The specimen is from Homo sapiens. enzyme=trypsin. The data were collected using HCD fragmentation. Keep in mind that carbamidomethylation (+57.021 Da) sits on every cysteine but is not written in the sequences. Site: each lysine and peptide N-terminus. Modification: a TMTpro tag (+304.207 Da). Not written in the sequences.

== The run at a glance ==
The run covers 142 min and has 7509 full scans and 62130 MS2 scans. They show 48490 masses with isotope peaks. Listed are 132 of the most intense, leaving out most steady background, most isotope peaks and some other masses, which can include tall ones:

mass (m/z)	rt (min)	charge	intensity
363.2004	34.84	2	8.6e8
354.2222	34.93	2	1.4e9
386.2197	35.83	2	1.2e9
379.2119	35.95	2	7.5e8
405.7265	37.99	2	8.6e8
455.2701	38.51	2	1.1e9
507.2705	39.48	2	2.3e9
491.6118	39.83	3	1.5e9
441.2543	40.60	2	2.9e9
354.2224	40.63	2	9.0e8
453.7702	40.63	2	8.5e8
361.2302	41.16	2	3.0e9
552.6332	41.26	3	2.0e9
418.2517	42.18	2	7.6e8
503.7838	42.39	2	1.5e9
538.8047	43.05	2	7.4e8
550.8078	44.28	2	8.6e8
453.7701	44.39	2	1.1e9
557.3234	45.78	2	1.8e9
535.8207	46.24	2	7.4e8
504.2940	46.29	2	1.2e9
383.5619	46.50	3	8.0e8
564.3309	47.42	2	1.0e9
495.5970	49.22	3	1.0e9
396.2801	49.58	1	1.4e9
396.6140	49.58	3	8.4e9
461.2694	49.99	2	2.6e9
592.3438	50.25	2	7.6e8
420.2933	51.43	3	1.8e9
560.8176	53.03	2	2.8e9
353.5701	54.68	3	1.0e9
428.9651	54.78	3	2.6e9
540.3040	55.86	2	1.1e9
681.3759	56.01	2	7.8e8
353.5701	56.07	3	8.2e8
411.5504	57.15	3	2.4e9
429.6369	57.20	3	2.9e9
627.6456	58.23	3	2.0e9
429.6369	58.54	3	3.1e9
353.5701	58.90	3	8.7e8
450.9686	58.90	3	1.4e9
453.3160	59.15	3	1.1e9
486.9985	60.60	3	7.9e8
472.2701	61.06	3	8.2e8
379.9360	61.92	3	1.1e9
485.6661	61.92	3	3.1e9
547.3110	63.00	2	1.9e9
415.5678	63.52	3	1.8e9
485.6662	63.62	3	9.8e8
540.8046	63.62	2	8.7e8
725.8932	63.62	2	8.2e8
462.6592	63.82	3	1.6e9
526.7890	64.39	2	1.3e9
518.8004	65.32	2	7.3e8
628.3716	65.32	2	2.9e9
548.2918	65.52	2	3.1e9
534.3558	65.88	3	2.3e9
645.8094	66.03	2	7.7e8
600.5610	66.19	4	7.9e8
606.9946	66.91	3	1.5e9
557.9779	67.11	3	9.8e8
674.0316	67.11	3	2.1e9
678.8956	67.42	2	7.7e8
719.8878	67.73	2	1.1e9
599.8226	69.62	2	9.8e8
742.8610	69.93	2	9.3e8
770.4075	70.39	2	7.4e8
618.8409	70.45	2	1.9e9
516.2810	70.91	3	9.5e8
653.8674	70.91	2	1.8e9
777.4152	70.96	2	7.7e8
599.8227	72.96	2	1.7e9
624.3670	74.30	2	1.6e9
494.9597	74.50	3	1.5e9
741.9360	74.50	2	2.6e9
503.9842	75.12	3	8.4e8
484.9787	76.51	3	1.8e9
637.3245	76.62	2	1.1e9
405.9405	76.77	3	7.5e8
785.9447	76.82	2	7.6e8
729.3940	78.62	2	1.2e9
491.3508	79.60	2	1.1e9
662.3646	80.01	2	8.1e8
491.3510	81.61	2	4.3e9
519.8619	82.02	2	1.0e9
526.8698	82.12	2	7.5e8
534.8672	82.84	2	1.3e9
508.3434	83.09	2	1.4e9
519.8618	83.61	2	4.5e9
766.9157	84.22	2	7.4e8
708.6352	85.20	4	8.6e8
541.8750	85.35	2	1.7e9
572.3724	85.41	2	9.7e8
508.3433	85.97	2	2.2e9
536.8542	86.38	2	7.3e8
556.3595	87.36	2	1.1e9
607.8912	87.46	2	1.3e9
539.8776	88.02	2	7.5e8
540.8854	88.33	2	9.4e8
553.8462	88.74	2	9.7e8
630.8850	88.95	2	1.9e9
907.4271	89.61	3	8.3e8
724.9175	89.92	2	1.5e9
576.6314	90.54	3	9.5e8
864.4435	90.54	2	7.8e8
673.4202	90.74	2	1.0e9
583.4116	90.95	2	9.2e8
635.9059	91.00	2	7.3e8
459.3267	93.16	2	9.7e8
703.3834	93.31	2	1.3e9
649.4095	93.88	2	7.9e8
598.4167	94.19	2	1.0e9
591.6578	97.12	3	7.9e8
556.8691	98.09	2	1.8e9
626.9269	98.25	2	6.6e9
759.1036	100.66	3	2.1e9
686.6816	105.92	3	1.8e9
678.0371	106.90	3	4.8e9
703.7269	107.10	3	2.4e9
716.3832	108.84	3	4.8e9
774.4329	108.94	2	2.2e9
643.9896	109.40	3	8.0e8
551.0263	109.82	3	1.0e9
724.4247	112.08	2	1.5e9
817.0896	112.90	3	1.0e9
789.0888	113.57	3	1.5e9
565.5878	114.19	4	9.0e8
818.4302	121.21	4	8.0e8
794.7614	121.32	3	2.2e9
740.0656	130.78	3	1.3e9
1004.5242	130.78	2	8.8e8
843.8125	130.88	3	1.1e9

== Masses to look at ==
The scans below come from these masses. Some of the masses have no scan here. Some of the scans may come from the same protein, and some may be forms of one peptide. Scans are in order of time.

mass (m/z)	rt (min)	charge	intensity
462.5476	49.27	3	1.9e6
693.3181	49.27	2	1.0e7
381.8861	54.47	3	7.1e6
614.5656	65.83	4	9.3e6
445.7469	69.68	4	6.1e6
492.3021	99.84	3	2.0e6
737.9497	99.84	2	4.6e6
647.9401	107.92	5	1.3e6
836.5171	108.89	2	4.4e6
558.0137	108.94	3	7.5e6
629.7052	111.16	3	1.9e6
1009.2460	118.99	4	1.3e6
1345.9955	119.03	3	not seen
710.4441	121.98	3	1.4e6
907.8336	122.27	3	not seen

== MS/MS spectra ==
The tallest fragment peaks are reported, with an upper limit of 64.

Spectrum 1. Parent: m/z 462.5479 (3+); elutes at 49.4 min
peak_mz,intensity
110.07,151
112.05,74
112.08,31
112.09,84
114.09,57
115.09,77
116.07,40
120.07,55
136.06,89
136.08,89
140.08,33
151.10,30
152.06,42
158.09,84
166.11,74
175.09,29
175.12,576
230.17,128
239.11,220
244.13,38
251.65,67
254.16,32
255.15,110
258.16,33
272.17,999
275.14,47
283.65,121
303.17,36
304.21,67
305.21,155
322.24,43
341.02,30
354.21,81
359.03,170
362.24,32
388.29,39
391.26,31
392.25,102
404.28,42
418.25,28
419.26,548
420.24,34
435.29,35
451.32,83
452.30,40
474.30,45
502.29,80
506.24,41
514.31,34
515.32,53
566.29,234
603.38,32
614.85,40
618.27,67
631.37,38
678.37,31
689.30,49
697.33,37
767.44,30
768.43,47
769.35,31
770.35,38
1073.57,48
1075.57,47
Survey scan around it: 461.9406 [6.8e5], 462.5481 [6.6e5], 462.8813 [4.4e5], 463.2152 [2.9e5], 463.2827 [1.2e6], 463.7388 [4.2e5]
Fragment assignments: [(112.09, "imm(R-NH3)"), (158.09, "y1-NH3"), (175.12, "y1"), (254.16, "y2-H2O"), (255.15, "y2-NH3"), (272.17, "y2"), (305.21, "cleaved tag"), (391.26, "a1"), (419.26, "b1"), (502.29, "b2-CH4SO"), (566.29, "b2"), (618.27, "y5"), (689.30, "y6"), (697.33, "b3")]
Match: NM[+15.9949]MAACDPR (very strong, 99%)
Protein: Tubulin beta chain (TUBB, P07437) (or a close relative)

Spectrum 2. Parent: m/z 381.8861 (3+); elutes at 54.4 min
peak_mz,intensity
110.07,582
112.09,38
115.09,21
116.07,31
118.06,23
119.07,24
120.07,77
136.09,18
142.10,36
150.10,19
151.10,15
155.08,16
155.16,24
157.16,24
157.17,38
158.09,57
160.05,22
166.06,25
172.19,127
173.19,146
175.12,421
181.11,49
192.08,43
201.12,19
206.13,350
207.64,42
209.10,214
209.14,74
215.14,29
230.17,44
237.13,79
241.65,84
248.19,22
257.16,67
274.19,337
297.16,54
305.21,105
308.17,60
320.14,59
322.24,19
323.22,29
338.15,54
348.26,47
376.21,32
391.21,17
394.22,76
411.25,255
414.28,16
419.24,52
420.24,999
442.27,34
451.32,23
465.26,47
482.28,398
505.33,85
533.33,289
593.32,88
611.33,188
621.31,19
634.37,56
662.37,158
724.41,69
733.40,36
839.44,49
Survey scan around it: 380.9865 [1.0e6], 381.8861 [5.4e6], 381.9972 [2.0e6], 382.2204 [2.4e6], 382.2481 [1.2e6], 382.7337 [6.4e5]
Fragment assignments: [(110.07, "imm(H)"), (112.09, "imm(R-NH3)"), (158.09, "y1-NH3"), (175.12, "y1"), (181.11, "internal AH-CO"), (206.13, "y3^2"), (209.10, "internal AH"), (209.14, "internal HV-CO"), (237.13, "internal HV"), (241.65, "y4^2"), (257.16, "y2-NH3"), (274.19, "y2"), (297.16, "y5-H2O^2"), (305.21, "cleaved tag"), (308.17, "internal AHV"), (320.14, "internal EAH-H2O"), (338.15, "internal EAH"), (376.21, "precursor-NH3^3"), (394.22, "y3-NH3"), (411.25, "y3"), (420.24, "b1"), (465.26, "y4-NH3"), (482.28, "y4"), (505.33, "a2"), (533.33, "b2"), (593.32, "y5-H2O"), (611.33, "y5"), (634.37, "a3"), (662.37, "b3"), (724.41, "y6"), (733.40, "b4")]
Match: DLEAHVR (very strong, 99%)
Protein: Myotonin-protein kinase (DMPK, Q09013)

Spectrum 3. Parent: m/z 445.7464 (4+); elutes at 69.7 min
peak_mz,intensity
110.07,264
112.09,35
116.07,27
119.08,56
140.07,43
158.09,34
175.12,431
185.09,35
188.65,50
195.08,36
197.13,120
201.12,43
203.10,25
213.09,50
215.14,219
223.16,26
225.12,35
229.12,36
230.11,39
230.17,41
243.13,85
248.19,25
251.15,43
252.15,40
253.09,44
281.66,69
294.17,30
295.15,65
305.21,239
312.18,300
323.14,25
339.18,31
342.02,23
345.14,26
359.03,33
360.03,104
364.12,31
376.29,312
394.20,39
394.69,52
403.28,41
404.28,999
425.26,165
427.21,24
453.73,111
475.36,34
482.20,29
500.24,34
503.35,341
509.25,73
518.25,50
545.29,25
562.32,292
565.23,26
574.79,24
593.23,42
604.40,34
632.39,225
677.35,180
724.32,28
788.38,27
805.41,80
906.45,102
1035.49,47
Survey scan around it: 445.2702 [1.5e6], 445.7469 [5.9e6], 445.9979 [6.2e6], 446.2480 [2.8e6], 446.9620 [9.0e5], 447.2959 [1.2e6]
Fragment assignments: [(110.07, "imm(H)"), (112.09, "imm(R-NH3)"), (158.09, "y1-NH3"), (175.12, "y1"), (201.12, "internal VE-CO"), (215.14, "internal EL-CO"), (223.16, "internal HI-CO"), (225.12, "internal EL-H2O"), (229.12, "internal VE"), (230.11, "internal TQ"), (243.13, "internal EL"), (251.15, "internal HI"), (253.09, "internal DH"), (281.66, "y4^2"), (294.17, "y2-H2O"), (295.15, "y2-NH3"), (305.21, "cleaved tag"), (312.18, "y2"), (339.18, "y5^2"), (345.14, "internal TQD"), (376.29, "a1"), (394.20, "y6-H2O^2"), (394.69, "y6-NH3^2"), (404.28, "b1"), (425.26, "y3"), (453.73, "y7^2"), (475.36, "a2"), (482.20, "internal TQDH"), (503.35, "b2"), (509.25, "y8-H2O^2"), (518.25, "y8^2"), (545.29, "y4-NH3"), (562.32, "y4"), (574.79, "y9^2"), (604.40, "a3"), (632.39, "b3"), (677.35, "y5"), (788.38, "y6-NH3"), (805.41, "y6"), (906.45, "y7"), (1035.49, "y8")]
Match: VVELETQDHIHR (very strong, 99%)
Protein: EVI5-like protein (EVI5L, Q96CN4)

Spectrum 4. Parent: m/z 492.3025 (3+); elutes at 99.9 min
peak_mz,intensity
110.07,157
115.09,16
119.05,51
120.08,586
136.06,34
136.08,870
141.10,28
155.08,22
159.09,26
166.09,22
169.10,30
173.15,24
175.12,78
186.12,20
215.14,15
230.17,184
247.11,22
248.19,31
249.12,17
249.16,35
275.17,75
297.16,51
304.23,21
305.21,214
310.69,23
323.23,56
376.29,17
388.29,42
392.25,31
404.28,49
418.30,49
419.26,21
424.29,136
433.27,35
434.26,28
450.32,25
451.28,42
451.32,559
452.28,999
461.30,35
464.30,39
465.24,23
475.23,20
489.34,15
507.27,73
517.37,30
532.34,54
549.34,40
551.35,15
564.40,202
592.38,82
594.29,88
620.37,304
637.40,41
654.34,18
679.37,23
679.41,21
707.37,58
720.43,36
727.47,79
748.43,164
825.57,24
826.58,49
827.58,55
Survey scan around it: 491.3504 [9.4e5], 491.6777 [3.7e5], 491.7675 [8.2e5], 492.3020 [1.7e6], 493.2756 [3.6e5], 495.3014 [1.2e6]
Fragment assignments: [(120.08, "imm(F)"), (136.08, "imm(Y)"), (141.10, "internal PA-CO"), (169.10, "internal PA"), (297.16, "internal PAQ"), (305.21, "cleaved tag"), (424.29, "a1"), (451.32, "y1"), (452.28, "b1"), (549.34, "b2"), (564.40, "y2"), (592.38, "a3"), (620.37, "b3"), (720.43, "a4"), (727.47, "y3"), (748.43, "b4")]
Match: FPAQYLK (very strong, 99%)
Protein: Superkiller complex protein 2 (SKIC2, Q15477)

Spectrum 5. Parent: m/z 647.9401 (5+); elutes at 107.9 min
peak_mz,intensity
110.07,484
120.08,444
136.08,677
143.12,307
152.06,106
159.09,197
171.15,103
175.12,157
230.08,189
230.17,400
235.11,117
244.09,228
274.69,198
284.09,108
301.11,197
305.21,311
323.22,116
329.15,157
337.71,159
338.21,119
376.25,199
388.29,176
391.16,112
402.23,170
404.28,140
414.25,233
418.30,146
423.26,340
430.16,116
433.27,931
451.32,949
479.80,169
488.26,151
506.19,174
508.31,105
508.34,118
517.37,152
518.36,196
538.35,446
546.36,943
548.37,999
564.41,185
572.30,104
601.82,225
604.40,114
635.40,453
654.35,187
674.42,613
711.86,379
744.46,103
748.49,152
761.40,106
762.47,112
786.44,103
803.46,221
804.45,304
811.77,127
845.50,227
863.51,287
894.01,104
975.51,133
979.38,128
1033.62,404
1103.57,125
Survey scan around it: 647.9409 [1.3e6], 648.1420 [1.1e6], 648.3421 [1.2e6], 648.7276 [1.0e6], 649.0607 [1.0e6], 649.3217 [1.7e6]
Fragment assignments: [(110.07, "imm(H)"), (120.08, "imm(F)"), (230.08, "internal ND"), (244.09, "internal DQ"), (301.11, "internal GDQ"), (305.21, "cleaved tag"), (329.15, "internal VND"), (338.21, "y3^2"), (376.25, "b1"), (391.16, "internal DFQ"), (430.16, "internal QEGD"), (433.27, "b2"), (451.32, "y1"), (506.19, "internal DFQD"), (518.36, "a3"), (538.35, "y2"), (546.36, "b3"), (572.30, "y7-NH3^2"), (654.35, "y8^2"), (674.42, "b4"), (711.86, "y9^2"), (761.40, "y10^2"), (786.44, "y4-H2O"), (803.46, "b5"), (804.45, "y4"), (975.51, "b7"), (1103.57, "b8")]
Match: AGLQEGDQVLAVNDVDFQDIEHSK (very strong, 99%)
Protein: PDZ domain-containing protein 11 (PDZD11, Q5EBL8)
Probable co-eluting peptide: VISGTTLGYLSPK [z=3] - b2 517.37, y2 548.37, b3 604.40, y3 635.40, y4 748.49, b5 762.47, b6 863.51, b8 1033.62

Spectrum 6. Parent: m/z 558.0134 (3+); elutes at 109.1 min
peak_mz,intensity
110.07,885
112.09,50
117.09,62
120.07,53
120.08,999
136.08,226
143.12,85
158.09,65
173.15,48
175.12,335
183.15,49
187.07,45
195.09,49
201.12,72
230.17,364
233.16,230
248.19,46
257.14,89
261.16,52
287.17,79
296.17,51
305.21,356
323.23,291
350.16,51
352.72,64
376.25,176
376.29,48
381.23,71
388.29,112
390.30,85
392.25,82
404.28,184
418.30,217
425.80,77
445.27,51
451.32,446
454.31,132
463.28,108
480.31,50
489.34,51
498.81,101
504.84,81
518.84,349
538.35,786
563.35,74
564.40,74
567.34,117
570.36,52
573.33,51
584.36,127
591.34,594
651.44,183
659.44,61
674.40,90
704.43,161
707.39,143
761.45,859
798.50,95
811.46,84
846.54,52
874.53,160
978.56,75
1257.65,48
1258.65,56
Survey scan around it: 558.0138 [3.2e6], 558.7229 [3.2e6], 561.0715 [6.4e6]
Fragment assignments: [(120.08, "imm(F)"), (201.12, "internal IS"), (233.16, "internal IF-CO"), (261.16, "internal IF"), (305.21, "cleaved tag"), (376.25, "b1"), (445.27, "b2-H2O"), (451.32, "y1"), (463.28, "b2"), (538.35, "y2"), (563.35, "a3"), (573.33, "b3-H2O"), (591.34, "b3"), (651.44, "y3"), (704.43, "b4"), (761.45, "b5"), (798.50, "y4"), (846.54, "a6"), (874.53, "b6")]
Match: ASQLGIFISK (very strong, 99%)
Protein: PDZ domain-containing protein 11 (PDZD11, Q5EBL8)

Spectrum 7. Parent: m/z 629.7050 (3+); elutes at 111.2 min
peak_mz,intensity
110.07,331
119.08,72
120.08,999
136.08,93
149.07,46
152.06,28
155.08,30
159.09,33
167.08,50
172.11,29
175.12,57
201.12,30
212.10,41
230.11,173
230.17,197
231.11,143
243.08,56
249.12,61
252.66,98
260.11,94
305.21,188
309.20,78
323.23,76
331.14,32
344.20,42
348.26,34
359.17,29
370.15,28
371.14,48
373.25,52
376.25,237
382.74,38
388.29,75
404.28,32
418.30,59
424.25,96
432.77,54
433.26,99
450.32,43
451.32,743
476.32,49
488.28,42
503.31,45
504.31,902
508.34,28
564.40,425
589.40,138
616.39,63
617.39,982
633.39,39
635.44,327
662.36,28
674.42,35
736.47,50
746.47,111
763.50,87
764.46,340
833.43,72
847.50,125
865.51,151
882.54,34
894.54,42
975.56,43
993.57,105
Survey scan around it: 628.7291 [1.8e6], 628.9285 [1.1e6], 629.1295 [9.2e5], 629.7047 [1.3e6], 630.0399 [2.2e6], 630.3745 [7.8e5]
Fragment assignments: [(120.08, "imm(F)"), (212.10, "internal TQ-H2O"), (230.11, "internal TQ"), (231.11, "internal FT-H2O"), (249.12, "internal FT"), (260.11, "internal QM"), (305.21, "cleaved tag"), (331.14, "internal MQA"), (348.26, "a1"), (376.25, "b1"), (451.32, "y1"), (476.32, "a2"), (504.31, "b2"), (564.40, "y2"), (589.40, "a3"), (617.39, "b3"), (635.44, "y3"), (736.47, "a4"), (746.47, "y4-NH3"), (763.50, "y4"), (764.46, "b4"), (847.50, "b5-H2O"), (865.51, "b5"), (894.54, "y5"), (975.56, "b6-H2O"), (993.57, "b6")]
Match: AQIFTQMQALK (very strong, 99%)
Protein: DNA-directed RNA polymerase III subunit RPC2 (POLR3B, Q9NW08)

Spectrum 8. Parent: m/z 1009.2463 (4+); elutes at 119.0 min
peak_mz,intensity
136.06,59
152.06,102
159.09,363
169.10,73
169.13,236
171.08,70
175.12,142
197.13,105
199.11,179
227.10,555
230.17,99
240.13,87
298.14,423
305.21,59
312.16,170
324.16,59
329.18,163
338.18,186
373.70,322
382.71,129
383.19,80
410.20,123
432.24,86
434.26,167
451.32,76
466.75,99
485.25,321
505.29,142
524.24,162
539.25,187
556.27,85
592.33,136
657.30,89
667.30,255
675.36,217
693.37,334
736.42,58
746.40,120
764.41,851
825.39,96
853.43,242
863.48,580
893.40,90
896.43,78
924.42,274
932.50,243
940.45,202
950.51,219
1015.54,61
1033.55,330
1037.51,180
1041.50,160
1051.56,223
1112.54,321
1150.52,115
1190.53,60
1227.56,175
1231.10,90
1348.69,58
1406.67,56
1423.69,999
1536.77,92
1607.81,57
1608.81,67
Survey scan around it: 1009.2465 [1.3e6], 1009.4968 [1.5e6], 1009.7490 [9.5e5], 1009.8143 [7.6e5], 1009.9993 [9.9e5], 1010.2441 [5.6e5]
Fragment assignments: [(159.09, "imm(W)"), (169.10, "internal AP"), (169.13, "internal PV-CO"), (175.12, "y1"), (197.13, "internal PV"), (199.11, "internal TP"), (227.10, "internal PE"), (298.14, "internal PEA"), (305.21, "cleaved tag"), (312.16, "internal PVD"), (324.16, "internal PEP"), (338.18, "y2"), (383.19, "internal PVDA"), (410.20, "internal PPSQ"), (434.26, "b1"), (485.25, "y3"), (505.29, "b2"), (524.24, "internal PEAPE"), (539.25, "internal PPSQE"), (592.33, "b3"), (657.30, "y5"), (667.30, "internal PPSQEQ"), (675.36, "b4-H2O"), (693.37, "b4"), (736.42, "a5"), (746.40, "b5-H2O"), (764.41, "b5"), (853.43, "y7"), (863.48, "b6"), (932.50, "b7-H2O"), (940.45, "y8"), (950.51, "b7"), (1033.55, "b8-H2O"), (1041.50, "y9"), (1051.56, "b8"), (1112.54, "y10"), (1227.56, "y11"), (1348.69, "b11"), (1423.69, "y13"), (1536.77, "y14"), (1607.81, "y15"), (1608.81, "y15+i")]
Match: EASTAVSTPEAPEPPSQEQWAIPVDATSPVGDFYR (very strong, 99%)
Protein: Superkiller complex protein 2 (SKIC2, Q15477)

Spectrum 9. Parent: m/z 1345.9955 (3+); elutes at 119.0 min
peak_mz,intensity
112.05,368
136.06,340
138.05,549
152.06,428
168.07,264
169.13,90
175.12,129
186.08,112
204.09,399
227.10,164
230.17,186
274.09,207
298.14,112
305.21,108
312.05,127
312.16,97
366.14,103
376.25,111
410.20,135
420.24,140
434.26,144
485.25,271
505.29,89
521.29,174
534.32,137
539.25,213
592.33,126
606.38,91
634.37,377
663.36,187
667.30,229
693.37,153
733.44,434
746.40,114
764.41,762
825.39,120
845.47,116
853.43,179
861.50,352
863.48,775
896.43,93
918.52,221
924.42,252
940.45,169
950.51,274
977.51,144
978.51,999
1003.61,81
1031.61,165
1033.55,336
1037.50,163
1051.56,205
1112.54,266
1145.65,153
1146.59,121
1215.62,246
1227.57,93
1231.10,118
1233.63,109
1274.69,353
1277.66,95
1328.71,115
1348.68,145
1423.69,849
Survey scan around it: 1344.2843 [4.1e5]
Fragment assignments: [(175.12, "y1"), (298.14, "internal PEA"), (305.21, "cleaved tag"), (312.16, "internal PVD"), (410.20, "internal PPSQ"), (434.26, "b1"), (485.25, "y3"), (505.29, "b2"), (539.25, "internal PPSQE"), (592.33, "b3"), (667.30, "internal PPSQEQ"), (693.37, "b4"), (746.40, "b5-H2O"), (764.41, "b5"), (845.47, "b6-H2O"), (853.43, "y7"), (863.48, "b6"), (940.45, "y8"), (950.51, "b7"), (1033.55, "b8-H2O"), (1051.56, "b8"), (1112.54, "y10"), (1227.57, "y11"), (1277.66, "b10"), (1348.68, "b11"), (1423.69, "y13")]
Match: EASTAVSTPEAPEPPSQEQWAIPVDATSPVGDFYR via the M+2 peak (very strong, 98%)
Protein: Superkiller complex protein 2 (SKIC2, Q15477)

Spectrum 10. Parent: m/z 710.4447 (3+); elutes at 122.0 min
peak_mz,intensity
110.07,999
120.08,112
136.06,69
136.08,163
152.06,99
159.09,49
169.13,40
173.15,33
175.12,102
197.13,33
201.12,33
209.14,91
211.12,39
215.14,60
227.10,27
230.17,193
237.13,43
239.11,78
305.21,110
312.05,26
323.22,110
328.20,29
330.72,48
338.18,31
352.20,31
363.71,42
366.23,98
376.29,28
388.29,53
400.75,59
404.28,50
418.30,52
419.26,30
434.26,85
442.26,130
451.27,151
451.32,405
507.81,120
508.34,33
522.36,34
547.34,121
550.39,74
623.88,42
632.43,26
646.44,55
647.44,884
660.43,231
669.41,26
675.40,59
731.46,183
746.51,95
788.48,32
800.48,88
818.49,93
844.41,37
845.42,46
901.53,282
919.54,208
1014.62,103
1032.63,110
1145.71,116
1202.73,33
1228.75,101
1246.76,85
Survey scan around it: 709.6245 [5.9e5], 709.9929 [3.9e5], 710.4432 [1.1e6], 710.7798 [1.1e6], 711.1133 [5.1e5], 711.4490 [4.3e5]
Fragment assignments: [(110.07, "imm(H)"), (169.13, "internal VP-CO"), (197.13, "internal VP"), (209.14, "internal HV-CO"), (211.12, "internal TH-CO"), (215.14, "internal TI"), (237.13, "internal HV"), (239.11, "internal TH"), (305.21, "cleaved tag"), (338.18, "internal THV"), (352.20, "internal LTH"), (434.26, "b1"), (451.27, "internal LTHV"), (451.32, "y1"), (547.34, "b2"), (550.39, "y2"), (632.43, "a3"), (647.44, "y3"), (660.43, "b3"), (731.46, "b4"), (746.51, "y4"), (800.48, "b5-H2O"), (818.49, "b5"), (901.53, "b6-H2O"), (919.54, "b6"), (1014.62, "b7-H2O"), (1032.63, "b7"), (1145.71, "b8"), (1228.75, "b9-H2O"), (1246.76, "b9")]
Match: ELLASTILTHVPVK (very strong, 99%)
Protein: DNA-directed RNA polymerase III subunit RPC2 (POLR3B, Q9NW08)

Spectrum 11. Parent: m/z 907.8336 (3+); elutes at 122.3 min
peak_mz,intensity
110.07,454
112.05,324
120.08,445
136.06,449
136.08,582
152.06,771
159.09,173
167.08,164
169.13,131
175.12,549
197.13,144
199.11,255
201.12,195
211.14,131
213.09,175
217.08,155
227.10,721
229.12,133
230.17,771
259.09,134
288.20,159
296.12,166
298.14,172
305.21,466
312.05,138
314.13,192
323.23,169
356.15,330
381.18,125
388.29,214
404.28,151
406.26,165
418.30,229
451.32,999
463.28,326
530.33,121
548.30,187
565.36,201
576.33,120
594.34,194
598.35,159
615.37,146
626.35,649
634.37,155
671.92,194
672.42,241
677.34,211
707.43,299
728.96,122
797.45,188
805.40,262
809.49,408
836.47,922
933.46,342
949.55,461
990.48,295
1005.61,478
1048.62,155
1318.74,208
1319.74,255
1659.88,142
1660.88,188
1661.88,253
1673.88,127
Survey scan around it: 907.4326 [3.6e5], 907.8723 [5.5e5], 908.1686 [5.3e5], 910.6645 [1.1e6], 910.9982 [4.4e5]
Fragment assignments: [(175.12, "y1"), (296.12, "internal EPS-H2O"), (305.21, "cleaved tag"), (314.13, "internal EPS"), (356.15, "internal PEE"), (406.26, "b1"), (576.33, "b3-H2O"), (594.34, "b3"), (598.35, "y5-NH3"), (707.43, "b4"), (809.49, "y7"), (836.47, "b5"), (949.55, "b6"), (1005.61, "y9"), (1048.62, "b7"), (1318.74, "y12"), (1319.74, "y12+i"), (1673.88, "y15")]
Match: TTSLELVPEEPSEPVPPLIVDR (very strong, 99%)
Protein: ATPase family AAA domain-containing protein 2B (ATAD2B, Q9ULI0)

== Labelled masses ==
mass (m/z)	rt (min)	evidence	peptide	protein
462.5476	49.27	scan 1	NM[+15.9949]MAACDPR	TUBB (or a close relative)
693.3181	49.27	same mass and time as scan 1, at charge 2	NM[+15.9949]MAACDPR	TUBB (or a close relative)
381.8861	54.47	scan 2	DLEAHVR	DMPK
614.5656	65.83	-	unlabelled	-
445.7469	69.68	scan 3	VVELETQDHIHR	EVI5L
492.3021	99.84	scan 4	FPAQYLK	SKIC2
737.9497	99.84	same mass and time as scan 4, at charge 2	FPAQYLK	SKIC2
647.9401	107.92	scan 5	AGLQEGDQVLAVNDVDFQDIEHSK	PDZD11
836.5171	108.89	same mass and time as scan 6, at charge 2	ASQLGIFISK	PDZD11
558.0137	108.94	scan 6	ASQLGIFISK	PDZD11
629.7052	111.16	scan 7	AQIFTQMQALK	POLR3B
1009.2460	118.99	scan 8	EASTAVSTPEAPEPPSQEQWAIPVDATSPVGDFYR	SKIC2
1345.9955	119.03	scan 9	EASTAVSTPEAPEPPSQEQWAIPVDATSPVGDFYR via the M+2 peak	SKIC2
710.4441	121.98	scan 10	ELLASTILTHVPVK	POLR3B
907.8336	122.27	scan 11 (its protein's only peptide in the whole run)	TTSLELVPEEPSEPVPPLIVDR	ATAD2B (rests on one peptide)

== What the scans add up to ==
- Scans 4, 8 and 9: 2 peptides of Superkiller complex protein 2 (SKIC2, Q15477). These scans cover residues 264-298 and 1020-1026 of its 1246 residues.
- Scans 5 and 6: 2 peptides of PDZ domain-containing protein 11 (PDZD11, Q5EBL8). These scans cover residues 67-76 and 86-109 of its 140 residues.
- Scans 7 and 10: 2 peptides of DNA-directed RNA polymerase III subunit RPC2 (POLR3B, Q9NW08). These scans cover residues 275-285 and 311-324 of its 1133 residues.